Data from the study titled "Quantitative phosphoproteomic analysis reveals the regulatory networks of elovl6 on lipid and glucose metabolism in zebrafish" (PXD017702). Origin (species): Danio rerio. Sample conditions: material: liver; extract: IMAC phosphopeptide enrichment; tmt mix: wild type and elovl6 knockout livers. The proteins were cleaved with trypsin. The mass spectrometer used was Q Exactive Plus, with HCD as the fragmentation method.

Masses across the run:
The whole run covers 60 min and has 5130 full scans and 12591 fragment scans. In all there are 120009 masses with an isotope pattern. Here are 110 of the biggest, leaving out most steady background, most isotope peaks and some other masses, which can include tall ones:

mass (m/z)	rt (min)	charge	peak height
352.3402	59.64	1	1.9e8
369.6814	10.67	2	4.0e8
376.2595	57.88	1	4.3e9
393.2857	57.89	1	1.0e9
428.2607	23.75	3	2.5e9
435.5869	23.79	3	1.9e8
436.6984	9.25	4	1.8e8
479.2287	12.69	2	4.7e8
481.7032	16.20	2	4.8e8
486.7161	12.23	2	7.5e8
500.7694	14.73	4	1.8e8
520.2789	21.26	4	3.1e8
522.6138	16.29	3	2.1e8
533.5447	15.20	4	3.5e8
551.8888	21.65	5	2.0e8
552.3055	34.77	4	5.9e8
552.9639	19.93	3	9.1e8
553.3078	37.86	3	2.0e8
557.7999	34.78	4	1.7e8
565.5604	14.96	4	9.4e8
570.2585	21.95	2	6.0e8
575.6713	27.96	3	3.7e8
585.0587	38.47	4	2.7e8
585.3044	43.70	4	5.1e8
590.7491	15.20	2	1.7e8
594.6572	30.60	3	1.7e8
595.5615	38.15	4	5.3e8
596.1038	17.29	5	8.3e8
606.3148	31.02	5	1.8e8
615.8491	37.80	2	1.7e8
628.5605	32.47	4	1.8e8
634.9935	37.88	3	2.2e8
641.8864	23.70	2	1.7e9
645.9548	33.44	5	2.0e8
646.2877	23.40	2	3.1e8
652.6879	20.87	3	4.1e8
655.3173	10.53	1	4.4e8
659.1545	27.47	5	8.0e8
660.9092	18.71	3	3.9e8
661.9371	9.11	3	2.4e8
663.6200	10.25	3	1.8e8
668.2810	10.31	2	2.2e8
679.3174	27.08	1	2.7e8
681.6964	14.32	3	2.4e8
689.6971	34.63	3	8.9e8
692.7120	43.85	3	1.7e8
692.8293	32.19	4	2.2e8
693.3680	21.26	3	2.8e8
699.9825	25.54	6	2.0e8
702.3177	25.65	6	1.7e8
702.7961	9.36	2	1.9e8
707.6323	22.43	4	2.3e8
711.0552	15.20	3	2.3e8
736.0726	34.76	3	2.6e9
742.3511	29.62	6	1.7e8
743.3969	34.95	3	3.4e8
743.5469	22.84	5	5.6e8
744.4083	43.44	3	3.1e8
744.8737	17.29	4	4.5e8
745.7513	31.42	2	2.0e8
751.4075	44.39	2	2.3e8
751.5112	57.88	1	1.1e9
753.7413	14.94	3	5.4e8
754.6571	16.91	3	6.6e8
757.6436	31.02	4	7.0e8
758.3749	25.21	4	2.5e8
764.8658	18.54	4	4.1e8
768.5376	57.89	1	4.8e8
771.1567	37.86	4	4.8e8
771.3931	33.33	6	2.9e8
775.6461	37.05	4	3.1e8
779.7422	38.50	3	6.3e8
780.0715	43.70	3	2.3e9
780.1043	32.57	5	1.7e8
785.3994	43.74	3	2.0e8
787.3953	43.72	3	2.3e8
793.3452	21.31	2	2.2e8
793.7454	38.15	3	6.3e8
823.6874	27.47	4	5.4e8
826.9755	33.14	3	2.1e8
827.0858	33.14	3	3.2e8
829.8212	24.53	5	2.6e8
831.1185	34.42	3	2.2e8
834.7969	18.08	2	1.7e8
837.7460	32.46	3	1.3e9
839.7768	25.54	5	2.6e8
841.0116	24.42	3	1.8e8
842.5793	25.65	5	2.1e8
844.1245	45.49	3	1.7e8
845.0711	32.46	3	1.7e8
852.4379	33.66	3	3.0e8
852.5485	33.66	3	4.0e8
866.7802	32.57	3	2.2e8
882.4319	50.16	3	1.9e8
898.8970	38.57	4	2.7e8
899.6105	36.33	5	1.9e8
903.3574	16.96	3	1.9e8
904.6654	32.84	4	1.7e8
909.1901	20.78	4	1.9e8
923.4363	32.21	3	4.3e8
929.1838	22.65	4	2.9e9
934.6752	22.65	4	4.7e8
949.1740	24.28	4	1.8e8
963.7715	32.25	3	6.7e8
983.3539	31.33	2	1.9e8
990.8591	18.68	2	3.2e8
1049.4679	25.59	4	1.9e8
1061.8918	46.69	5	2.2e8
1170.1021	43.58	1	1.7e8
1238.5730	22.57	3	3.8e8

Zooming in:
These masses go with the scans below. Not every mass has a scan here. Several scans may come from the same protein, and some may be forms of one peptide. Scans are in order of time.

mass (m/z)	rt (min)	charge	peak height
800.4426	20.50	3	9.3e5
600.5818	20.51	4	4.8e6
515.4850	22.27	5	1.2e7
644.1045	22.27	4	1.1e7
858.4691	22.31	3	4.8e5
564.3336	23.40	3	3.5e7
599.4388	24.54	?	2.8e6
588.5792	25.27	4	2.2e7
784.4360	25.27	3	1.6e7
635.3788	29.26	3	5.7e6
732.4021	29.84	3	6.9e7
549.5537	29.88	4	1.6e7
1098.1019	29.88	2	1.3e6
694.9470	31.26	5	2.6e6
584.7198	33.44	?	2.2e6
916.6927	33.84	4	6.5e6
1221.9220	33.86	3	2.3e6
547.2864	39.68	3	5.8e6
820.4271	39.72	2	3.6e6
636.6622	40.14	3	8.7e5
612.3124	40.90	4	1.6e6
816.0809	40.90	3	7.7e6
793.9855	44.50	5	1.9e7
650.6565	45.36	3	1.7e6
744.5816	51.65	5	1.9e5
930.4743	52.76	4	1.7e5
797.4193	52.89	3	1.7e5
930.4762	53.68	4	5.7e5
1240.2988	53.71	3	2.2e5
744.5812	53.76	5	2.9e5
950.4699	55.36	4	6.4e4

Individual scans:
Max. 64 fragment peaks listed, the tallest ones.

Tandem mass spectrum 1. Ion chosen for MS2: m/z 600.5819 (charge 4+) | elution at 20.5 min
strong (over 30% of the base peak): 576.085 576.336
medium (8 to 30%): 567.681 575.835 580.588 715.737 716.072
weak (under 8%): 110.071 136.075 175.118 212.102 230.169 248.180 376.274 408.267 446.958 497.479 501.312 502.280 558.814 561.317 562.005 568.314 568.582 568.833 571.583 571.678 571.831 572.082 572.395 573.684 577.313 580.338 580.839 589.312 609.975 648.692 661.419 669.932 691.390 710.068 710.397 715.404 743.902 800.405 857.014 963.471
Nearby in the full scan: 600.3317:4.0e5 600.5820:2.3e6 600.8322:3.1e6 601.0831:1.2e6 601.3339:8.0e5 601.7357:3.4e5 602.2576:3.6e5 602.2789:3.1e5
Fragment annotation:
mz,ion
376.274,y1 +K[+229.1629]
572.395,y3 +PV
408.267,y5^2 +SR
502.280,b3 +[+229.1629]-GQS
589.312,b4 +S
800.405,b6 +PN
963.471,b7 +Y
609.975,b12^3
669.932,y8-98^2
857.014,y11-98^2
743.902,b10-98^2
561.317,a4
576.085,prec-98^4
136.075,imm. Y
230.169,intact tag
576.336,prec-98^4 M+1
Sequences that fit:
- [+229.1629]-GQSSPNYPK[+229.1629]S[+79.9663]SRPVK[+229.1629]	probable
- [+229.1629]-GQSSPNYPK[+229.1629]SS[+79.9663]RPVK[+229.1629]	unlikely
These differ only in where the modification sits.
Protein: Claudin-7-B (cldn7b, Q9YH92)

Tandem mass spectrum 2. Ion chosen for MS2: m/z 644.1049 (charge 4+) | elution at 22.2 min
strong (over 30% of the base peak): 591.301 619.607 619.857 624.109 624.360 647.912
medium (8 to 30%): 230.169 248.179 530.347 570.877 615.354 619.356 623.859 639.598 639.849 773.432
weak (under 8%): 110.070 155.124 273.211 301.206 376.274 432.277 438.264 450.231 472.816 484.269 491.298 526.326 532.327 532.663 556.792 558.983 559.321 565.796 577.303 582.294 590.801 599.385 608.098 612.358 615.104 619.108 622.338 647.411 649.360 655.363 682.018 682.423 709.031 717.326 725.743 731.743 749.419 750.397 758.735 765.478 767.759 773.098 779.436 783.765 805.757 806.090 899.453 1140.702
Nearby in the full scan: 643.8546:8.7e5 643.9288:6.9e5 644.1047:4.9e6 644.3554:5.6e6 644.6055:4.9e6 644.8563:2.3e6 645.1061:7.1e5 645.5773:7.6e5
Fragment annotation:
mz,ion
376.274,y1 +K[+229.1629]
530.347,y3 +PG
472.816,y5^2 +GK[+229.1629]
570.877,y7^2 +PV
599.385,y8^2 +G
647.912,y9^2 +P
432.277,y9^3
558.983,y12^3 +GRS[+79.9663]
301.206,b1 +[+229.1629]-A
438.264,b2 +H
899.453,b6
450.231,b6^2
556.792,b8^2 +GR
717.326,b11^2 +S[+79.9663]PG
682.018,b15^3
682.423,y10-98^2
591.301,b9-98^2
273.211,a1
619.607,prec-98^4
639.598,prec-18^4
639.849,prec-17^4
765.478,internal-PGPVGK[+229.1629]
110.070,imm. H
230.169,intact tag
559.321,y12^3 M+1
619.857,prec-98^4 M+1
Sequences that fit:
- [+229.1629]-AHGFQEGRS[+79.9663]PGPVGK[+229.1629]PGK[+229.1629]	confident
Protein: Interferon regulatory factor 2-binding protein 2-B (irf2bp2b, Q7T2G1)

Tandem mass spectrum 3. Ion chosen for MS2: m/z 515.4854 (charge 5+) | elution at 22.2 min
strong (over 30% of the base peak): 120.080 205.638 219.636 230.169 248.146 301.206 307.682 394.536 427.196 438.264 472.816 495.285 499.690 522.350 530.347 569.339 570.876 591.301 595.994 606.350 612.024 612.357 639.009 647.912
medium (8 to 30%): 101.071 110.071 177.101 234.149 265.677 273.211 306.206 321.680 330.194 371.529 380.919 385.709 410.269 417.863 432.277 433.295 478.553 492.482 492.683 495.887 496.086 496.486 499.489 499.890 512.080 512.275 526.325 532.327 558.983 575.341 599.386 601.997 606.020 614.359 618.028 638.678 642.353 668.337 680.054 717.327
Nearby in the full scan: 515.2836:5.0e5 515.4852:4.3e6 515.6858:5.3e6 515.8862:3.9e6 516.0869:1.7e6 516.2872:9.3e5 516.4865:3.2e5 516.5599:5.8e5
The same neutral mass as scan 2, at another charge and at about the same time. The peaks in common include that scan's b11^2, y3, y5^2, y7^2, y8^2, y9^2, y9^3 and y12^3.
Fragment annotation:
mz,ion
433.295,y2 +GK[+229.1629]
530.347,y3 +P
265.677,y3^2
472.816,y5^2 +GK[+229.1629]
522.350,y6^2 +V
570.876,y7^2 +P
380.919,y7^3
599.386,y8^2 +G
647.912,y9^2 +P
432.277,y9^3
558.983,y12^3 +GRS[+79.9663]
601.997,y13^3 +E
301.206,b1 +[+229.1629]-A
438.264,b2 +H
219.636,b2^2
495.285,b3 +G
248.146,b3^2
642.353,b4 +F
321.680,b4^2
385.709,b5^2 +Q
371.529,b8^3 +EGR
427.196,b9^3 +S[+79.9663]
717.327,b11^2 +PG
478.553,b11^3
591.301,b9-98^2
668.337,b11-98^2
273.211,a1
410.269,a2
614.359,a4
495.887,prec-98^5
512.080,prec-17^5
101.071,imm. Q
110.071,imm. H
120.080,imm. F
230.169,intact tag
496.086,prec-98^5 M+1
Sequences that fit:
- [+229.1629]-AHGFQEGRS[+79.9663]PGPVGK[+229.1629]PGK[+229.1629]	confident
Protein: Interferon regulatory factor 2-binding protein 2-B (irf2bp2b, Q7T2G1)

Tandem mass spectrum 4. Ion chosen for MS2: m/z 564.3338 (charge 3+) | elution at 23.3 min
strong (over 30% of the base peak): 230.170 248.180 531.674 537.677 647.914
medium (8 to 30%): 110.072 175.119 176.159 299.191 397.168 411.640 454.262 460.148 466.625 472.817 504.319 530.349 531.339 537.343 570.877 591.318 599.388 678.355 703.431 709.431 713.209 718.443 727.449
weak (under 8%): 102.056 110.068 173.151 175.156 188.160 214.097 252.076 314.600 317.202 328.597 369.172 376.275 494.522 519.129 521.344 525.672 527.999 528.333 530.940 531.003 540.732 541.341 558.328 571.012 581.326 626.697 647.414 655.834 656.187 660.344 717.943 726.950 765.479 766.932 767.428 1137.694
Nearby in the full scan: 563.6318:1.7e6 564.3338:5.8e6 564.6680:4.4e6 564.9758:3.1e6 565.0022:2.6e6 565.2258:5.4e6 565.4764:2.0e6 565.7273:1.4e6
Compared with scan 2, this peptide measures about 882.41 Da lighter. Shared peaks include that scan's y1, y3, y5^2, y7^2, y8^2 and y9^2.
Fragment annotation:
mz,ion
376.275,y1 +K[+229.1629]
530.349,y3 +PG
472.817,y5^2 +GK[+229.1629]
570.877,y7^2 +PV
599.388,y8^2 +G
647.914,y9^2 +P
397.168,b1 +[+229.1629]-S[+79.9663]
581.326,b7^2
369.172,a1
531.674,prec-98^3
558.328,prec-18^3
765.479,internal-PGPVGK[+229.1629]
230.170,intact tag
Sequences that fit:
- [+229.1629]-S[+79.9663]PGPVGK[+229.1629]PGK[+229.1629]	confident
Protein: Interferon regulatory factor 2-binding protein 2-B (irf2bp2b, Q7T2G1)

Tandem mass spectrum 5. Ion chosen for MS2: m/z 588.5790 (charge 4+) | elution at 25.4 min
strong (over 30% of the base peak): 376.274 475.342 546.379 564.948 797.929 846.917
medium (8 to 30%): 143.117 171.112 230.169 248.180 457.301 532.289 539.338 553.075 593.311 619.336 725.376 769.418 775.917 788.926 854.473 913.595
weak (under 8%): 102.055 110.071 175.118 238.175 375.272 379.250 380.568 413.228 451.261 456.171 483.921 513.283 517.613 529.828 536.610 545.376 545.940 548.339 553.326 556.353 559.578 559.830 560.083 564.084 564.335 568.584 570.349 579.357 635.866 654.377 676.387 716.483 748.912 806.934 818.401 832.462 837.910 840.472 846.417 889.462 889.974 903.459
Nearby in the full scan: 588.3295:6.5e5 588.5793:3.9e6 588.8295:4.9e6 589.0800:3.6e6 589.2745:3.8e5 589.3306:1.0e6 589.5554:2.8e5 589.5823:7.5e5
Fragment annotation:
mz,ion
376.274,y1 +K[+229.1629]
475.342,y2 +V
238.175,y2^2
546.379,y3 +A
716.483,y5 +GI
619.336,b6^2
413.228,b6^3
725.376,b8^2 +PD
483.921,b8^3
818.401,b10^2 +GE
545.940,b10^3
846.917,b11^2 +G
564.948,b11^3
903.459,b12^2 +I
913.595,b4-98
457.301,b4-98^2
570.349,b6-98^2
676.387,b8-98^2
769.418,b10-98^2
797.929,b11-98^2
837.910,b11-18^2
854.473,b12-98^2
564.084,prec-98^4
143.117,internal-GI-28
171.112,internal-GI
456.171,internal-PDGEG
102.055,imm. E
230.169,intact tag
564.335,prec-98^4 M+1
Sequences that fit:
- [+229.1629]-RK[+229.1629]TS[+79.9663]PEPDGEGIAVK[+229.1629]	probable
- [+229.1629]-RK[+229.1629]T[+79.9663]SPEPDGEGIAVK[+229.1629]	unlikely
These differ only in where the modification sits.
Protein: Interferon regulatory factor 2-binding protein 2-B (irf2bp2b, Q7T2G1)

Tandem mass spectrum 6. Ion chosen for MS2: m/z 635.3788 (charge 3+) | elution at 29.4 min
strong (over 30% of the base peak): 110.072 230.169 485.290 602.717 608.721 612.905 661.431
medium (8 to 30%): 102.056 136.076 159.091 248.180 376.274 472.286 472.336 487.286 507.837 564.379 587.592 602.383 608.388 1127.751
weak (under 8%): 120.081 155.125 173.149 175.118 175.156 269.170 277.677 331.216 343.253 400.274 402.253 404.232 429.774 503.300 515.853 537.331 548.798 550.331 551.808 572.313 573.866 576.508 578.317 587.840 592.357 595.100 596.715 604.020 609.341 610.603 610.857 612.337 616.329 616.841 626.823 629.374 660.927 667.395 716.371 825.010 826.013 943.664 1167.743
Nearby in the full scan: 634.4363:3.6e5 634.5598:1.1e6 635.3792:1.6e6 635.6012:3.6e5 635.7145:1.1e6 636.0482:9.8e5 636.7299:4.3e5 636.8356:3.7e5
Fragment annotation:
mz,ion
376.274,y1 +K[+229.1629]
943.664,y4 +PIK[+229.1629]
472.336,y4^2
515.853,y5^2 +S
1127.751,y6 +P
564.379,y6^2
612.905,y7^2 +P
661.431,y8^2 +P
331.216,b1 +[+229.1629]-T
402.253,b2 +A
485.290,b3-98
602.717,prec-98^3
629.374,prec-18^3
230.169,intact tag
Sequences that fit:
- [+229.1629]-TAT[+79.9663]PPPSPIK[+229.1629]K[+229.1629]	confident
Protein: Phospholipid phosphatase 3 (plpp3, F1Q6K0)

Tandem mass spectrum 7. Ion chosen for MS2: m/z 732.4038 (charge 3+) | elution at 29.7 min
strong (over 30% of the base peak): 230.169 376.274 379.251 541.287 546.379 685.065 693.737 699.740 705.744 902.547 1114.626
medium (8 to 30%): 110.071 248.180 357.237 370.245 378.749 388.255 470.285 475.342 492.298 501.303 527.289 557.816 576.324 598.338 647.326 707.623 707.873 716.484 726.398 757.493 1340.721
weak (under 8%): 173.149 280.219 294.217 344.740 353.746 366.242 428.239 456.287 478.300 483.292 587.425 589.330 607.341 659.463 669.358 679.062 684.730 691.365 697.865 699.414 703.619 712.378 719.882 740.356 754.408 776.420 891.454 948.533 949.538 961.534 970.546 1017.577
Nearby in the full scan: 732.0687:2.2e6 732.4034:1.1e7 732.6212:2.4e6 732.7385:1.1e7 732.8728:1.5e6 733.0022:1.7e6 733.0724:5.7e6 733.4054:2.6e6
Against scan 5, the neutral mass is about 156.10 Da lighter. Shared peaks include that scan's y1, y2, y3 and y5. Moved by the same mass, divided by the ion's charge: scan 5's b6^2 to 541.287 (b5^2 here), b8^2 to 647.326 (b7^2 here), b10^2 to 740.356 (b9^2 here).
Fragment annotation:
mz,ion
376.274,y1 +K[+229.1629]
475.342,y2 +V
546.379,y3 +A
659.463,y4 +I
716.484,y5 +G
902.547,y7 +GE
1017.577,y8 +D
1114.626,y9 +P
557.816,y9^2
1340.721,y11 +PE
587.425,b1 +[+229.1629]-K[+229.1629]
294.217,b1^2
344.740,b2^2 +T
428.239,b3^2 +S[+79.9663]
541.287,b5^2 +PE
647.326,b7^2 +PD
740.356,b9^2 +GE
757.493,b3-98
379.251,b3-98^2
492.298,b5-98^2
598.338,b7-98^2
691.365,b9-98^2
719.882,b10-98^2
776.420,b11-98^2
699.740,prec-98^3
726.398,prec-18^3
230.169,intact tag
Sequences that fit:
- [+229.1629]-K[+229.1629]TS[+79.9663]PEPDGEGIAVK[+229.1629]	confident
Protein: Interferon regulatory factor 2-binding protein 2-B (irf2bp2b, Q7T2G1)

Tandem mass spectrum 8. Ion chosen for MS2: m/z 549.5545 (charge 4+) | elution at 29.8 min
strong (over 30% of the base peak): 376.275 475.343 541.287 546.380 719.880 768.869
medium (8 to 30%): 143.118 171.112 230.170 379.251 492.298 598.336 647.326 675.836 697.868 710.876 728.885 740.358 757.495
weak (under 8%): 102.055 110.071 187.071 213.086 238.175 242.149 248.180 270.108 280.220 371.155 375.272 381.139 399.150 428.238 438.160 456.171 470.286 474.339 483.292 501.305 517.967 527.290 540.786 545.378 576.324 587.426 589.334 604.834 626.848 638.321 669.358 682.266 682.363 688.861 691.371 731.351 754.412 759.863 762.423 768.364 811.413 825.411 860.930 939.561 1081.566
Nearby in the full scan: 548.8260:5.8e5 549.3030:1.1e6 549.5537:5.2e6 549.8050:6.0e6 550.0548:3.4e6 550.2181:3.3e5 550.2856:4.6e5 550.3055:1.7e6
Same neutral mass as scan 7, at another charge and at about the same time. The peaks in common include that scan's b1, b3^2, b5^2, b7^2, b9^2, y1, y2 and y3.
Fragment annotation:
mz,ion
376.275,y1 +K[+229.1629]
475.343,y2 +V
238.175,y2^2
546.380,y3 +A
587.426,b1 +[+229.1629]-K[+229.1629]
428.238,b3^2 +TS[+79.9663]
1081.566,b5 +PE
541.287,b5^2
647.326,b7^2 +PD
675.836,b8^2 +G
740.358,b9^2 +E
768.869,b10^2 +G
825.411,b11^2 +I
860.930,b12^2 +A
757.495,b3-98
379.251,b3-98^2
492.298,b5-98^2
598.336,b7-98^2
638.321,b7-18^2
626.848,b8-98^2
691.371,b9-98^2
731.351,b9-18^2
719.880,b10-98^2
759.863,b10-18^2
143.118,internal-GI-28
171.112,internal-GI
187.071,internal-GE
213.086,internal-PD
242.149,internal-GIA
270.108,internal-PDG
399.150,internal-EPDG
456.171,internal-PDGEG
102.055,imm. E
230.170,intact tag
Sequences that fit:
- [+229.1629]-K[+229.1629]TS[+79.9663]PEPDGEGIAVK[+229.1629]	probable
- [+229.1629]-K[+229.1629]T[+79.9663]SPEPDGEGIAVK[+229.1629]	unlikely
These differ only in where the modification sits.
Protein: Interferon regulatory factor 2-binding protein 2-B (irf2bp2b, Q7T2G1)

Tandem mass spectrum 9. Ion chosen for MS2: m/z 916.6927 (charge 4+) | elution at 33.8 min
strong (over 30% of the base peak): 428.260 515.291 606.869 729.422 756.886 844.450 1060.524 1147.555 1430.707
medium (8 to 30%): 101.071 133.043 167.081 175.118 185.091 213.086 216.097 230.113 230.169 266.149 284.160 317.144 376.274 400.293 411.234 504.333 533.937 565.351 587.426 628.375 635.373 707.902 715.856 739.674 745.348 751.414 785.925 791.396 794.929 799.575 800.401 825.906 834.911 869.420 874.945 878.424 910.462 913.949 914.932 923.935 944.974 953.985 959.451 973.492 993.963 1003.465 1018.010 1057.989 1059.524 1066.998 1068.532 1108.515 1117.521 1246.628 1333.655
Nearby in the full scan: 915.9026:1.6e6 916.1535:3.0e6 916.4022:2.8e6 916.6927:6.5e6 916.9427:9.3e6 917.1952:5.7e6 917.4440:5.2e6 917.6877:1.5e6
Fragment annotation:
mz,ion
175.118,y1 +R
428.260,y4 +PGV
515.291,y5 +S
628.375,y6 +L
729.422,y7 +T
844.450,y8 +D
973.492,y9 +E
1060.524,y10 +S
1147.555,y11 +S
1246.628,y12 +V
1333.655,y13 +S
1430.707,y14 +P
715.856,y14^2
587.426,b1 +[+229.1629]-K[+229.1629]
799.575,b3 +LV
400.293,b3^2
565.351,b6^2 +SQD
756.886,b9^2 +T[+79.9663]SD
800.401,b10^2 +S
923.935,b12^2 +SC[+57.0215]
959.451,b13^2 +A
1066.998,b15^2 +SQ
1117.521,b16^2 +T
411.234,y4-17
606.869,b7-98^2
707.902,b9-98^2
751.414,b10-98^2
791.396,b10-18^2
794.929,b11-98^2
834.911,b11-18^2
874.945,b12-98^2
914.932,b12-18^2
910.462,b13-98^2
953.985,b14-98^2
993.963,b14-18^2
1018.010,b15-98^2
1057.989,b15-18^2
1068.532,b16-98^2
1108.515,b16-18^2
167.081,internal-PS-18
185.091,internal-PS
216.097,internal-SQ
230.113,internal-QT
266.149,internal-PSV-18
284.160,internal-PSV
317.144,internal-SQT
101.071,imm. Q
133.043,imm. C(cam)
230.169,intact tag
Sequences that fit:
- [+229.1629]-K[+229.1629]LVSQDT[+79.9663]SDSSC[+57.0215]ASQTPSVSSEDTLSPGVR	likely
- [+229.1629]-K[+229.1629]LVS[+79.9663]QDTSDSSC[+57.0215]ASQTPSVSSEDTLSPGVR	unlikely
- [+229.1629]-K[+229.1629]LVSQDTS[+79.9663]DSSC[+57.0215]ASQTPSVSSEDTLSPGVR	unlikely
These differ only in where the modification sits.
Protein: Zinc finger ZZ-type and EF-hand domain-containing protein 1 isoform X1 (zzef1, A0A8M9P8V5)

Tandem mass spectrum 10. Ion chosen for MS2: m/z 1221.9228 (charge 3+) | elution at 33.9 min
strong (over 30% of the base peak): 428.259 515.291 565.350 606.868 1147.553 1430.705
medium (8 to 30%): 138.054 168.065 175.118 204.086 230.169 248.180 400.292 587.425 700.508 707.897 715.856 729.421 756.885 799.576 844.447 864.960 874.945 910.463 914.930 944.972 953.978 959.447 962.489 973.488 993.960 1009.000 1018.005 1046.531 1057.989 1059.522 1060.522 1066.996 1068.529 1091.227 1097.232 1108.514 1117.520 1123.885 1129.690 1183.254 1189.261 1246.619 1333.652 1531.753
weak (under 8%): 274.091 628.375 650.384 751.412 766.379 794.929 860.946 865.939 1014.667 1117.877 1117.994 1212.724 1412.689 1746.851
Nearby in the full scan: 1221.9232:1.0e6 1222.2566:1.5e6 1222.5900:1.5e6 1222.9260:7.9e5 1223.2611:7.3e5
Fragment annotation:
mz,ion
175.118,y1 +R
428.259,y4 +PGV
515.291,y5 +S
628.375,y6 +L
729.421,y7 +T
844.447,y8 +D
973.488,y9 +E
1060.522,y10 +S
1147.553,y11 +S
1246.619,y12 +V
1333.652,y13 +S
1430.705,y14 +P
715.856,y14^2
1531.753,y15 +T
766.379,y15^2
1746.851,y17 +SQ
587.425,b1 +[+229.1629]-K[+229.1629]
700.508,b2 +L
799.576,b3 +V
400.292,b3^2
1014.667,b5 +SQ
1129.690,b6 +D
565.350,b6^2
756.885,b9^2 +T[+79.9663]SD
959.447,b13^2
1066.996,b15^2 +SQ
1117.520,b16^2 +T
1412.689,y14-18
1212.724,b7-98
606.868,b7-98^2
650.384,b8-98^2
707.897,b9-98^2
751.412,b10-98^2
794.929,b11-98^2
874.945,b12-98^2
914.930,b12-18^2
910.463,b13-98^2
953.978,b14-98^2
993.960,b14-18^2
1018.005,b15-98^2
1057.989,b15-18^2
1068.529,b16-98^2
1108.514,b16-18^2
1189.261,prec-98^3
230.169,intact tag
Sequences that fit:
- [+229.1629]-K[+229.1629]LVSQDT[+79.9663]SDSSC[+57.0215]ASQTPSVSSEDTLSPGVR	probable
- [+229.1629]-K[+229.1629]LVSQDTS[+79.9663]DSSC[+57.0215]ASQTPSVSSEDTLSPGVR	unlikely
These differ only in where the modification sits.
Protein: Zinc finger ZZ-type and EF-hand domain-containing protein 1 isoform X1 (zzef1, A0A8M9P8V5)

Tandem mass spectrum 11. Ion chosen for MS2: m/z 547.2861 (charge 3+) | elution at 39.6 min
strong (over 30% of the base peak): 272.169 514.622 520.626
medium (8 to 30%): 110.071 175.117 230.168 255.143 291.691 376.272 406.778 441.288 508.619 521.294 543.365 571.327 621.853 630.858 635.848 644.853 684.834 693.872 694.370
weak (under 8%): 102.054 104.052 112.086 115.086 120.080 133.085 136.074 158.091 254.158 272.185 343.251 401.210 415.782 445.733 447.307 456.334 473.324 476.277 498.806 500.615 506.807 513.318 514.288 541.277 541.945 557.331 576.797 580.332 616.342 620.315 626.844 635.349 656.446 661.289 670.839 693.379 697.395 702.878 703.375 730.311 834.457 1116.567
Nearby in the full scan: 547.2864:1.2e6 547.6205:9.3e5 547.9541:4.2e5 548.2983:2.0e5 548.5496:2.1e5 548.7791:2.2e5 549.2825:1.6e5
Fragment annotation:
mz,ion
175.117,y1 +R
272.169,y2 +P
401.210,y3 +E
661.289,y5 +ME
343.251,b1 +[+229.1629]-L
456.334,b2 +L
543.365,b3 +S
656.446,b4 +L
406.778,b5^2 +R
620.315,b8^2 +S[+79.9663]ME
684.834,b9^2 +E
158.091,y1-17
254.158,y2-18
255.143,y2-17
730.311,y6-98
441.288,b6-98^2
506.807,b7-98^2
571.327,b8-98^2
635.848,b9-98^2
514.622,prec-98^3
541.277,prec-18^3
102.054,imm. E
104.052,imm. M
112.086,imm. R-17
230.168,intact tag
Sequences that fit:
- [+229.1629]-LLSLRS[+79.9663]MEEPR	confident
Protein: Zinc finger ZZ-type and EF-hand domain-containing protein 1 isoform X1 (zzef1, A0A8M9P8V5)

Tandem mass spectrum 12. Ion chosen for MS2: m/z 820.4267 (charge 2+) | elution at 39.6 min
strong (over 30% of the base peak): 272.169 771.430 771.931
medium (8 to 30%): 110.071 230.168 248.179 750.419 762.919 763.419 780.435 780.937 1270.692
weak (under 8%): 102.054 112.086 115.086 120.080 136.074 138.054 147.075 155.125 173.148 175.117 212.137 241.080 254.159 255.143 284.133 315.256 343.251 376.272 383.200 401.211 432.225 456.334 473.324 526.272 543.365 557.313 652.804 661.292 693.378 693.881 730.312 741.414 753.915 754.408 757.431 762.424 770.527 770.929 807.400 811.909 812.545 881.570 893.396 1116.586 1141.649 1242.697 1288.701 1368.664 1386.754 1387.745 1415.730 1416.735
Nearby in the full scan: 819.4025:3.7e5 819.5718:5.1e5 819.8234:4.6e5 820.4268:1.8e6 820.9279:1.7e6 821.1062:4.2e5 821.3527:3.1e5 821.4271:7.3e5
The same neutral mass as scan 11, in a different charge state and at about the same time. The peaks in common include scan 11's b1, b2, b3, y1, y2, y3 and y5.
Fragment annotation:
mz,ion
175.117,y1 +R
272.169,y2 +P
401.211,y3 +E
661.292,y5 +ME
343.251,b1 +[+229.1629]-L
456.334,b2 +L
543.365,b3 +S
812.545,b5 +LR
1368.664,b9
254.159,y2-18
255.143,y2-17
383.200,y3-18
730.312,y6-98
881.570,b6-98
1141.649,b8-98
1270.692,b9-98
315.256,a1
771.430,prec-98^2
811.909,prec-17^2
102.054,imm. E
112.086,imm. R-17
230.168,intact tag
771.931,prec-98^2 M+1
Sequences that fit:
- [+229.1629]-LLSLRS[+79.9663]MEEPR	confident
Protein: Zinc finger ZZ-type and EF-hand domain-containing protein 1 isoform X1 (zzef1, A0A8M9P8V5)

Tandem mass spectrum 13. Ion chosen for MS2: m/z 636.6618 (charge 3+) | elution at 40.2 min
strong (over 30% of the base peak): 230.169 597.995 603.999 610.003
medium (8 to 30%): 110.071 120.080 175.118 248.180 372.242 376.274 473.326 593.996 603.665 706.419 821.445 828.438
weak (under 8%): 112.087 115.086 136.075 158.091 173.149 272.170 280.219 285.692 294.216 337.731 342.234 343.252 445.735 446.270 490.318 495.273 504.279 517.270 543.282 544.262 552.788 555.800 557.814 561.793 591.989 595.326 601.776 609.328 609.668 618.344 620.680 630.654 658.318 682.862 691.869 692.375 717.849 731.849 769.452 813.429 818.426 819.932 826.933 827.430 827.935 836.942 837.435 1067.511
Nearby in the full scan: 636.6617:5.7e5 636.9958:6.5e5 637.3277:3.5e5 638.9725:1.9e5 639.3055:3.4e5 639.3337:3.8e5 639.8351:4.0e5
Fragment annotation:
mz,ion
175.118,y1 +R
446.270,y4 +ITG
706.419,y6 +LF
821.445,y7 +D
1067.511,y9 +MD
294.216,b1^2 +[+229.1629]-K[+229.1629]
337.731,b2^2 +S
544.262,b5^2 +S[+79.9663]MD
601.776,b6^2 +D
658.318,b7^2 +L
731.849,b8^2 +F
158.091,y1-17
372.242,b3-98^2
495.273,b5-98^2
552.788,b6-98^2
609.328,b7-98^2
682.862,b8-98^2
603.999,prec-98^3
630.654,prec-18^3
112.087,imm. R-17
120.080,imm. F
230.169,intact tag
Sequences that fit:
- [+229.1629]-K[+229.1629]SS[+79.9663]MDDLFITGR	probable
Protein: Organic solute carrier partner 1a (lsm10, A0A8M2BLE8)

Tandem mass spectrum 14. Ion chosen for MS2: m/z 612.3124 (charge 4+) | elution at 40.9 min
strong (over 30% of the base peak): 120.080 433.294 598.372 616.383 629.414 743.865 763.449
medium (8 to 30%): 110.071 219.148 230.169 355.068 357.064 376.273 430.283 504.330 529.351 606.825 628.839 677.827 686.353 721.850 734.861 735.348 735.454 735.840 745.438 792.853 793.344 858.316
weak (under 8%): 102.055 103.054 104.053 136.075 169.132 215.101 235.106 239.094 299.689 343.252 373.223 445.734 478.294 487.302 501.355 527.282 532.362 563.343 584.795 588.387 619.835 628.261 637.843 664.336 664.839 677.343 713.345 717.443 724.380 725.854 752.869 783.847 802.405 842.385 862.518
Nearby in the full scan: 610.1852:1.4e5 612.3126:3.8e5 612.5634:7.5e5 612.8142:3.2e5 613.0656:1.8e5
Fragment annotation:
mz,ion
376.273,y1 +K[+229.1629]
433.294,y2 +G
532.362,y3 +V
629.414,y4 +P
527.282,y7^2 +RTS[+79.9663]
584.795,y8^2 +D
677.827,y10^2 +GE
792.853,y12^2 +DD
842.385,y13^2 +V
343.252,b1 +[+229.1629]-L
430.283,b2 +S
529.351,b3 +V
616.383,b4 +S
763.449,b5 +F
862.518,b6 +V
478.294,y7-98^2
628.839,y10-98^2
686.353,y11-98^2
743.865,y12-98^2
783.847,y12-18^2
598.372,b4-18
745.438,b5-18
501.355,a3
588.387,a4
735.454,a5
215.101,internal-VD
235.106,internal-SF
102.055,imm. E
120.080,imm. F
230.169,intact tag
Sequences that fit:
- [+229.1629]-LSVSFVDDGEDRTS[+79.9663]PVGK[+229.1629]	probable
- [+229.1629]-LSVSFVDDGEDRT[+79.9663]SPVGK[+229.1629]	unlikely
These differ only in where the modification sits.
Protein: RNA-binding motif protein 45 (rbm45, B0S522)

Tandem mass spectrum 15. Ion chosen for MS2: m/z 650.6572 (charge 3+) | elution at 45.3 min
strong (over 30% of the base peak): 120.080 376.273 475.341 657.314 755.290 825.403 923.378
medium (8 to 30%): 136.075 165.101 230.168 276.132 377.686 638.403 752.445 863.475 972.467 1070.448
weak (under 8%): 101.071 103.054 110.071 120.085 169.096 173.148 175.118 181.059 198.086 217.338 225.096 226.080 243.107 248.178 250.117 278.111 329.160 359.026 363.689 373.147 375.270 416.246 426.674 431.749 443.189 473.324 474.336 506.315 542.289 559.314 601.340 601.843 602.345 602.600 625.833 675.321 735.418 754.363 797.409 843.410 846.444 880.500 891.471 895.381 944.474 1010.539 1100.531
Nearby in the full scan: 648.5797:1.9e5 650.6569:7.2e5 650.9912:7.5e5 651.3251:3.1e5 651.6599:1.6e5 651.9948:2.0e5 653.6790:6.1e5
Fragment annotation:
mz,ion
376.273,y1 +K[+229.1629]
475.341,y2 +V
638.403,y3 +Y
752.445,y4 +N
880.500,y5 +Q
416.246,b1 +[+229.1629]-W
755.290,b4 +GS[+79.9663]D
923.378,b6 +PA
1070.448,b7 +F
735.418,y4-17
863.475,y5-17
1010.539,y6-17
542.289,b3-98
657.314,b4-98
754.363,b5-98
825.403,b6-98
972.467,b7-98
1100.531,b8-98
895.381,a6
169.096,internal-PA
243.107,internal-QN
250.117,internal-NY-28
276.132,internal-FQ
278.111,internal-NY
101.071,imm. Q
120.080,imm. F
136.075,imm. Y
230.168,intact tag
Sequences that fit:
- [+229.1629]-WGS[+79.9663]DPAFQNYVK[+229.1629]	confident
Protein: Uncharacterized protein si:ch211-210c8.6 (si:ch211-210c8.6, A0A8M9PFL7)

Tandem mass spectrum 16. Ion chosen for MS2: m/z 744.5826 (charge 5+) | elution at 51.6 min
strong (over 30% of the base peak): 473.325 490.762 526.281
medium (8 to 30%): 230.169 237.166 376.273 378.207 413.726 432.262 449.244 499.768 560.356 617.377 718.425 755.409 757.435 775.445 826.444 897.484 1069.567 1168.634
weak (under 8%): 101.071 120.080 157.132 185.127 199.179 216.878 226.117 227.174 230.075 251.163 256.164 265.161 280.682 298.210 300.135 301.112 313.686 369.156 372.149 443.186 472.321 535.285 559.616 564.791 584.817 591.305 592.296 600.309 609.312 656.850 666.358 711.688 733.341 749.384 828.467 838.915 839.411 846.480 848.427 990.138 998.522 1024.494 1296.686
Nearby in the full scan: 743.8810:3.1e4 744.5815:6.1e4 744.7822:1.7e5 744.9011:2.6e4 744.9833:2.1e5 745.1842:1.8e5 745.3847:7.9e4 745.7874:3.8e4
Fragment annotation:
mz,ion
376.273,y1 +K[+229.1629]
473.325,y2 +P
237.166,y2^2
560.356,y3 +S
280.682,y3^2
617.377,y4 +G
718.425,y5 +T
775.445,y6 +G
846.480,y7 +A
609.312,y11^2
432.262,b2 +[+229.1629]-TT
755.409,b5 +PPE
826.444,b6 +A
897.484,b7 +A
998.522,b8 +T
1069.567,b9 +A
1168.634,b10 +V
1296.686,b11 +Q
757.435,y6-18
828.467,y7-18
564.791,y10-18^2
600.309,y11-18^2
656.850,y12-18^2
157.132,internal-AL-28
185.127,internal-AL
199.179,internal-LI-28
227.174,internal-LI
230.075,internal-DN
256.164,internal-AAL
298.210,internal-ALI
300.135,internal-PMA
301.112,internal-ADN
372.149,internal-AADN
101.071,imm. Q
230.169,intact tag
Sequences that fit:
- [+229.1629]-TTPPEAATAVQNSQS[+79.9663]PMAALILAADNAGTGSPK[+229.1629]	probable
Protein: Interferon regulatory factor 2-binding protein 2-B (irf2bp2b, Q7T2G1)

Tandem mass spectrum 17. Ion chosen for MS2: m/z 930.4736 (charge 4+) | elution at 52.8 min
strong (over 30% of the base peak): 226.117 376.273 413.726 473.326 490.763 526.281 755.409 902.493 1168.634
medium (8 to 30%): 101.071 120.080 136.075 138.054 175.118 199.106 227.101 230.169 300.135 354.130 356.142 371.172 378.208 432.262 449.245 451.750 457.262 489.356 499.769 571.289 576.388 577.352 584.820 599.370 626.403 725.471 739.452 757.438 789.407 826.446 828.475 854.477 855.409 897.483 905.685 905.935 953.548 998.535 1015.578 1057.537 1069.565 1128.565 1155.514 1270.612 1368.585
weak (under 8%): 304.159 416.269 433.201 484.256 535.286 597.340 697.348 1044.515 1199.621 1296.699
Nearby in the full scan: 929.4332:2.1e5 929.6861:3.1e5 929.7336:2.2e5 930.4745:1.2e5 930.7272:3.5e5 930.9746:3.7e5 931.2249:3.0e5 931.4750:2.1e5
The same neutral mass as scan 16, at another charge. A modification may sit on another residue here, which would move the fragments between the two sites. The peaks in common include that scan's b6, b7, b8, b9, b10, b11, y1 and y2.
Fragment annotation:
mz,ion
376.273,y1 +K[+229.1629]
473.326,y2 +P
697.348,y4 +GS[+79.9663]
855.409,y6 +GT
1155.514,y9 +DNA
432.262,b2 +[+229.1629]-TT
755.409,b5 +PPE
826.446,b6 +A
897.483,b7 +A
998.535,b8 +T
1069.565,b9 +A
1168.634,b10 +V
1296.699,b11 +Q
599.370,y4-98
757.438,y6-98
828.475,y7-98
1057.537,y9-98
1199.621,y11-98
300.135,internal-PMA
371.172,internal-PMAA
484.256,internal-PMAAL
597.340,internal-PMAALI
101.071,imm. Q
230.169,intact tag
Sequences that fit:
- [+229.1629]-TTPPEAATAVQNSQSPMAALILAADNAGTGS[+79.9663]PK[+229.1629]	confident
Protein: Interferon regulatory factor 2-binding protein 2-B (irf2bp2b, Q7T2G1)

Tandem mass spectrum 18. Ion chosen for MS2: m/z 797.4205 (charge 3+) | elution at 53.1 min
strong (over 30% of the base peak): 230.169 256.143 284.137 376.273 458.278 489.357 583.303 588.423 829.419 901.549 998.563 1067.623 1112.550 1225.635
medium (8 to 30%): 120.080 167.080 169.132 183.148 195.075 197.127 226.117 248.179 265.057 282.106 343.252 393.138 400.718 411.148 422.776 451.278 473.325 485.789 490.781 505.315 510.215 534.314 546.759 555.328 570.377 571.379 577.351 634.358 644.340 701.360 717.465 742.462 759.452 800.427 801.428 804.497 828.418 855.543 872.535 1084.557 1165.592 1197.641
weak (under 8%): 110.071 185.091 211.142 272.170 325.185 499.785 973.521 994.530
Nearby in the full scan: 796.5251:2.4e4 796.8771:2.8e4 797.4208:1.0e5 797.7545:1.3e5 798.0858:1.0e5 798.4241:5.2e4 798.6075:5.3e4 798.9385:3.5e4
Fragment annotation:
mz,ion
376.273,y1 +K[+229.1629]
489.357,y2 +L
588.423,y3 +V
717.465,y4 +E
804.497,y5 +S
901.549,y6 +P
451.278,y6^2
1165.592,y8 +PS[+79.9663]
583.303,y8^2
343.252,b1 +[+229.1629]-L
458.278,b2 +N[+0.9840]
644.340,b4 +GE
701.360,b5 +G
829.419,b6 +Q
1112.550,b8 +PW
1225.635,b9 +L
485.789,y7-98^2
1067.623,y8-98
534.314,y8-98^2
801.428,a6
1084.557,a8
1197.641,a9
167.080,internal-PS-18
183.148,internal-LP-28
185.091,internal-PS
211.142,internal-LP
226.117,internal-QP
256.143,internal-PW-28
265.057,internal-PS[+79.9663]
284.137,internal-PW
230.169,intact tag
Sequences that fit:
- [+229.1629]-LN[+0.9840]GEGQPWLPS[+79.9663]PSEVLK[+229.1629]	probable
Protein: Interferon regulatory factor 2-binding protein 2-B (irf2bp2b, Q7T2G1)

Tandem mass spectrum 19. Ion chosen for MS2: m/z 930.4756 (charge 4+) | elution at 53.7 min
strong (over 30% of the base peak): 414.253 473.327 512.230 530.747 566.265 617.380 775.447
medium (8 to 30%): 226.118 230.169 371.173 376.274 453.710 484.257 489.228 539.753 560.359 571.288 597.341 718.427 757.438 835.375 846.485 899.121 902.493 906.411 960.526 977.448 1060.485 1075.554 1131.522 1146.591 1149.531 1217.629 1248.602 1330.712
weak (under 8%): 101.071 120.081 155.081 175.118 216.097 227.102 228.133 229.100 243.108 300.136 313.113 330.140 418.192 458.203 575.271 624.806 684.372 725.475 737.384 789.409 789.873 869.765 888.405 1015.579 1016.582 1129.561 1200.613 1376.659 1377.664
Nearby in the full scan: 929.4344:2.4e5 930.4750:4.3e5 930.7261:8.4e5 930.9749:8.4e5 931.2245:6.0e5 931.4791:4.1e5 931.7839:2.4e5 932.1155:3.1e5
The same neutral mass as scan 16, at another charge, but 2 min later. A modification may sit on another residue here, which would move the fragments between the two sites. Shared peaks include scan 16's y1, y2, y3, y4, y5, y6 and y7.
Fragment annotation:
mz,ion
376.274,y1 +K[+229.1629]
473.327,y2 +P
560.359,y3 +S
617.380,y4 +G
718.427,y5 +T
775.447,y6 +G
846.485,y7 +A
960.526,y8 +N
1075.554,y9 +D
1146.591,y10 +A
1217.629,y11 +A
1330.712,y12 +L
512.230,b2 +[+229.1629]-TT[+79.9663]
835.375,b5 +PPE
906.411,b6 +A
977.448,b7 +A
1149.531,b9 +TA
1248.602,b10 +V
1376.659,b11 +Q
757.438,y6-18
1129.561,y10-17
414.253,b2-98
888.405,b6-18
1060.485,b8-18
1131.522,b9-18
216.097,internal-SQ
227.102,internal-PE
228.133,internal-VQ
229.100,internal-PM
243.108,internal-QN
300.136,internal-PMA
330.140,internal-QNS
371.173,internal-PMAA
484.257,internal-PMAAL
597.341,internal-PMAALI
101.071,imm. Q
230.169,intact tag
1377.664,b11 M+1
Sequences that fit:
- [+229.1629]-TT[+79.9663]PPEAATAVQNSQSPMAALILAADNAGTGSPK[+229.1629]	probable
- [+229.1629]-T[+79.9663]TPPEAATAVQNSQSPMAALILAADNAGTGSPK[+229.1629]	unlikely
These differ only in where the modification sits.
Protein: Interferon regulatory factor 2-binding protein 2-B (irf2bp2b, Q7T2G1)

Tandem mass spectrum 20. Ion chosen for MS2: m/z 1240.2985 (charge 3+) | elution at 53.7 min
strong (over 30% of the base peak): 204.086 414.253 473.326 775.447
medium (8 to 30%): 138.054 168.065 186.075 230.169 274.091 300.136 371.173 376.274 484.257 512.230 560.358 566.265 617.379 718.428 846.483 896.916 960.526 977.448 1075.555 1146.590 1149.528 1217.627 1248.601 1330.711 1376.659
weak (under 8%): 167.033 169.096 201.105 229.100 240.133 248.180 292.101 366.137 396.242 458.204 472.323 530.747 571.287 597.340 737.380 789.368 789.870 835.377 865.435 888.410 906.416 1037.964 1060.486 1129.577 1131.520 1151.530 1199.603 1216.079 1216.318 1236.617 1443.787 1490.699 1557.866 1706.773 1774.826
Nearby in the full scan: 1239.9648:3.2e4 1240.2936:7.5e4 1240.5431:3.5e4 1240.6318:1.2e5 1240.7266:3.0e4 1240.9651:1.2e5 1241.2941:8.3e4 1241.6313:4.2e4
Same neutral mass as scan 19, in a different charge state and at about the same time. The peaks in common include scan 19's y5, y6, y7, y8, y9, y10, y11 and y12.
Fragment annotation:
mz,ion
376.274,y1 +K[+229.1629]
473.326,y2 +P
560.358,y3 +S
617.379,y4 +G
718.428,y5 +T
775.447,y6 +G
846.483,y7 +A
960.526,y8 +N
1075.555,y9 +D
1146.590,y10 +A
1217.627,y11 +A
1330.711,y12 +L
1443.787,y13 +I
512.230,b2 +[+229.1629]-TT[+79.9663]
835.377,b5 +PPE
906.416,b6 +A
977.448,b7 +A
1149.528,b9 +TA
1248.601,b10 +V
1376.659,b11 +Q
1490.699,b12 +N
414.253,b2-98
888.410,b6-18
1060.486,b8-18
1131.520,b9-18
1774.826,b15-18
201.105,internal-PM-28
229.100,internal-PM
300.136,internal-PMA
371.173,internal-PMAA
484.257,internal-PMAAL
597.340,internal-PMAALI
230.169,intact tag
Sequences that fit:
- [+229.1629]-TT[+79.9663]PPEAATAVQNSQSPMAALILAADNAGTGSPK[+229.1629]	likely
- [+229.1629]-T[+79.9663]TPPEAATAVQNSQSPMAALILAADNAGTGSPK[+229.1629]	unlikely
These differ only in where the modification sits.
Protein: Interferon regulatory factor 2-binding protein 2-B (irf2bp2b, Q7T2G1)

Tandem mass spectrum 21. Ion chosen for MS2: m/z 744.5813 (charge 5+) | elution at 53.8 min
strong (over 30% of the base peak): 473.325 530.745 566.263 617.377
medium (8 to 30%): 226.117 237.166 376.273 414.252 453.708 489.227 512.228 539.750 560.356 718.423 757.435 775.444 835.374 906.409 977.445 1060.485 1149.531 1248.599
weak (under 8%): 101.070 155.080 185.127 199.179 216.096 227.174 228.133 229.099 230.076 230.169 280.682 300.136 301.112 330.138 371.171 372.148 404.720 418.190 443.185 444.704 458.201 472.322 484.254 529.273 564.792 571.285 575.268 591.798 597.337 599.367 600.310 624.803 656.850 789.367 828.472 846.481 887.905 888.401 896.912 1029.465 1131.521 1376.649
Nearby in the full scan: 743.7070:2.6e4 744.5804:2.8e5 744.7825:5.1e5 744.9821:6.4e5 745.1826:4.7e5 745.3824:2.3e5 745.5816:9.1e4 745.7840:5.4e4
The same neutral mass as scan 19, at another charge and at about the same time. The peaks in common include that scan's b11, y1, y2, y3, y4, y5, y6 and y7.
Fragment annotation:
mz,ion
376.273,y1 +K[+229.1629]
473.325,y2 +P
237.166,y2^2
560.356,y3 +S
280.682,y3^2
617.377,y4 +G
718.423,y5 +T
775.444,y6 +G
846.481,y7 +A
512.228,b2 +[+229.1629]-TT[+79.9663]
835.374,b5 +PPE
906.409,b6 +A
977.445,b7 +A
1149.531,b9 +TA
1248.599,b10 +V
1376.649,b11 +Q
599.367,y4-18
757.435,y6-18
828.472,y7-18
529.273,y9-18^2
564.792,y10-18^2
600.310,y11-18^2
656.850,y12-18^2
414.252,b2-98
888.401,b6-18
1060.485,b8-18
1131.521,b9-18
185.127,internal-AL
199.179,internal-LI-28
216.096,internal-SQ
227.174,internal-LI
228.133,internal-VQ
229.099,internal-PM
230.076,internal-DN
300.136,internal-PMA
301.112,internal-ADN
330.138,internal-QNS
371.171,internal-PMAA
372.148,internal-AADN
484.254,internal-PMAAL
597.337,internal-PMAALI
101.070,imm. Q
230.169,intact tag
Sequences that fit:
- [+229.1629]-TT[+79.9663]PPEAATAVQNSQSPMAALILAADNAGTGSPK[+229.1629]	likely
- [+229.1629]-T[+79.9663]TPPEAATAVQNSQSPMAALILAADNAGTGSPK[+229.1629]	unlikely
These differ only in where the modification sits.
Protein: Interferon regulatory factor 2-binding protein 2-B (irf2bp2b, Q7T2G1)

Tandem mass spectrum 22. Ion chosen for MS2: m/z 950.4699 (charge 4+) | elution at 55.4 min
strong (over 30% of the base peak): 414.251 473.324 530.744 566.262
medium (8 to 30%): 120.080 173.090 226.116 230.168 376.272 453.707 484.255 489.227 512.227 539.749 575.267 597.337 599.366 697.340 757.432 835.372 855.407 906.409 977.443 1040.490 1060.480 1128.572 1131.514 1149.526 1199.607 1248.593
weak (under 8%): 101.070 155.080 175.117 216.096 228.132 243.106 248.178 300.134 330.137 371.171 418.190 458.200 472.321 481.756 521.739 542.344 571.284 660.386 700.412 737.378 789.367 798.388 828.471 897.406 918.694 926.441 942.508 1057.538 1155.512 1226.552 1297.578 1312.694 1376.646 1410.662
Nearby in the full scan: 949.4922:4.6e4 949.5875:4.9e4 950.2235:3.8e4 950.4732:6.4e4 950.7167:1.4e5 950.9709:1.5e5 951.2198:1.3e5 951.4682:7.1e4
Against scan 16, this peptide measures about 79.97 Da heavier. The peaks in common include scan 16's y1 and y2. Shifted by that mass: scan 16's b2 to 512.227, b5 to 835.372, b6 to 906.409, b7 to 977.443, b9 to 1149.526.
Fragment annotation:
mz,ion
376.272,y1 +K[+229.1629]
473.324,y2 +P
697.340,y4 +GS[+79.9663]
798.388,y5 +T
855.407,y6 +G
926.441,y7 +A
1040.490,y8 +N
1155.512,y9 +D
1226.552,y10 +A
1297.578,y11 +A
1410.662,y12 +L
512.227,b2 +[+229.1629]-TT[+79.9663]
835.372,b5 +PPE
906.409,b6 +A
977.443,b7 +A
1149.526,b9 +TA
1248.593,b10 +V
1376.646,b11 +Q
542.344,y3-98
599.366,y4-98
700.412,y5-98
757.432,y6-98
828.471,y7-98
942.508,y8-98
1057.538,y9-98
1128.572,y10-98
1199.607,y11-98
1312.694,y12-98
414.251,b2-98
1060.480,b8-18
1131.514,b9-18
155.080,internal-AT-18
173.090,internal-AT
216.096,internal-SQ
228.132,internal-VQ
243.106,internal-QN
300.134,internal-PMA
330.137,internal-QNS
371.171,internal-PMAA
484.255,internal-PMAAL
597.337,internal-PMAALI
101.070,imm. Q
230.168,intact tag
Sequences that fit:
- [+229.1629]-TT[+79.9663]PPEAATAVQNSQSPMAALILAADNAGTGS[+79.9663]PK[+229.1629]	likely
- [+229.1629]-T[+79.9663]TPPEAATAVQNSQSPMAALILAADNAGTGS[+79.9663]PK[+229.1629]	unlikely
These differ only in where the modification sits.
Protein: Interferon regulatory factor 2-binding protein 2-B (irf2bp2b, Q7T2G1)

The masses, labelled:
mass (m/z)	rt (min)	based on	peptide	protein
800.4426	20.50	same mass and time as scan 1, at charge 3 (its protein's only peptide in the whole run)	[+229.1629]-GQSSPNYPK[+229.1629]S[+79.9663]SRPVK[+229.1629] (site uncertain)	cldn7b (rests on one peptide)
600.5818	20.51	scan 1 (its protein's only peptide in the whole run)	[+229.1629]-GQSSPNYPK[+229.1629]S[+79.9663]SRPVK[+229.1629] (site uncertain)	cldn7b (rests on one peptide)
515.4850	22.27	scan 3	[+229.1629]-AHGFQEGRS[+79.9663]PGPVGK[+229.1629]PGK[+229.1629]	irf2bp2b
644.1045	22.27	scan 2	[+229.1629]-AHGFQEGRS[+79.9663]PGPVGK[+229.1629]PGK[+229.1629]	irf2bp2b
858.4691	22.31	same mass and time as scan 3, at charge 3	[+229.1629]-AHGFQEGRS[+79.9663]PGPVGK[+229.1629]PGK[+229.1629]	irf2bp2b
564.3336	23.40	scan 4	[+229.1629]-S[+79.9663]PGPVGK[+229.1629]PGK[+229.1629]	irf2bp2b
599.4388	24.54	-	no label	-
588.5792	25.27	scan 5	[+229.1629]-RK[+229.1629]TS[+79.9663]PEPDGEGIAVK[+229.1629] (site uncertain)	irf2bp2b
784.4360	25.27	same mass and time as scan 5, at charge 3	[+229.1629]-RK[+229.1629]TS[+79.9663]PEPDGEGIAVK[+229.1629] (site uncertain)	irf2bp2b
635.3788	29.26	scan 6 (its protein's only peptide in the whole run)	[+229.1629]-TAT[+79.9663]PPPSPIK[+229.1629]K[+229.1629]	plpp3 (rests on one peptide)
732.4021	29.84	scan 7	[+229.1629]-K[+229.1629]TS[+79.9663]PEPDGEGIAVK[+229.1629]	irf2bp2b
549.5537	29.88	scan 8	[+229.1629]-K[+229.1629]TS[+79.9663]PEPDGEGIAVK[+229.1629] (site uncertain)	irf2bp2b
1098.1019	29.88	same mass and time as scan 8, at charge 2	[+229.1629]-K[+229.1629]TS[+79.9663]PEPDGEGIAVK[+229.1629] (site uncertain)	irf2bp2b
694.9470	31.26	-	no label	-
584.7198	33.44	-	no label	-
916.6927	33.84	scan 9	[+229.1629]-K[+229.1629]LVSQDT[+79.9663]SDSSC[+57.0215]ASQTPSVSSEDTLSPGVR (site uncertain)	zzef1
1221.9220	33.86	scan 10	[+229.1629]-K[+229.1629]LVSQDT[+79.9663]SDSSC[+57.0215]ASQTPSVSSEDTLSPGVR (site uncertain)	zzef1
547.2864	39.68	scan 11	[+229.1629]-LLSLRS[+79.9663]MEEPR	zzef1
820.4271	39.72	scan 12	[+229.1629]-LLSLRS[+79.9663]MEEPR	zzef1
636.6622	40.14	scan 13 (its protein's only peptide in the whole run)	[+229.1629]-K[+229.1629]SS[+79.9663]MDDLFITGR	lsm10 (rests on one peptide)
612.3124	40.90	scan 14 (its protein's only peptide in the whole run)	[+229.1629]-LSVSFVDDGEDRTS[+79.9663]PVGK[+229.1629] (site uncertain)	rbm45 (rests on one peptide)
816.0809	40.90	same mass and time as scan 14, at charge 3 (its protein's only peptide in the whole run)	[+229.1629]-LSVSFVDDGEDRTS[+79.9663]PVGK[+229.1629] (site uncertain)	rbm45 (rests on one peptide)
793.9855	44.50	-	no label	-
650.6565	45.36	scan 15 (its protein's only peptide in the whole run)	[+229.1629]-WGS[+79.9663]DPAFQNYVK[+229.1629]	si:ch211-210c8.6 (rests on one peptide)
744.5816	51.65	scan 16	[+229.1629]-TTPPEAATAVQNSQS[+79.9663]PMAALILAADNAGTGSPK[+229.1629]	irf2bp2b
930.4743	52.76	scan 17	[+229.1629]-TTPPEAATAVQNSQSPMAALILAADNAGTGS[+79.9663]PK[+229.1629]	irf2bp2b
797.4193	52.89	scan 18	[+229.1629]-LN[+0.9840]GEGQPWLPS[+79.9663]PSEVLK[+229.1629]	irf2bp2b
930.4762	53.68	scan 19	[+229.1629]-TT[+79.9663]PPEAATAVQNSQSPMAALILAADNAGTGSPK[+229.1629] (site uncertain)	irf2bp2b
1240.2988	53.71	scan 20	[+229.1629]-TT[+79.9663]PPEAATAVQNSQSPMAALILAADNAGTGSPK[+229.1629] (site uncertain)	irf2bp2b
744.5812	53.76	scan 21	[+229.1629]-TT[+79.9663]PPEAATAVQNSQSPMAALILAADNAGTGSPK[+229.1629] (site uncertain)	irf2bp2b
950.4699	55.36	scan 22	[+229.1629]-TT[+79.9663]PPEAATAVQNSQSPMAALILAADNAGTGS[+79.9663]PK[+229.1629] (site uncertain)	irf2bp2b

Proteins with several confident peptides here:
- Scans 2, 3, 4, 5, 7, 8, 16, 17, 18, 19, 20, 21 and 22: 6 peptides of Interferon regulatory factor 2-binding protein 2-B (irf2bp2b, Q7T2G1). These scans cover residues 60-77, 265-296 and 319-351 of its 501 residues.
- Scans 9, 10, 11 and 12: 2 peptides of Zinc finger ZZ-type and EF-hand domain-containing protein 1 isoform X1 (zzef1, A0A8M9P8V5). These scans cover residues 1591-1601 and 2079-2108 of its 3038 residues.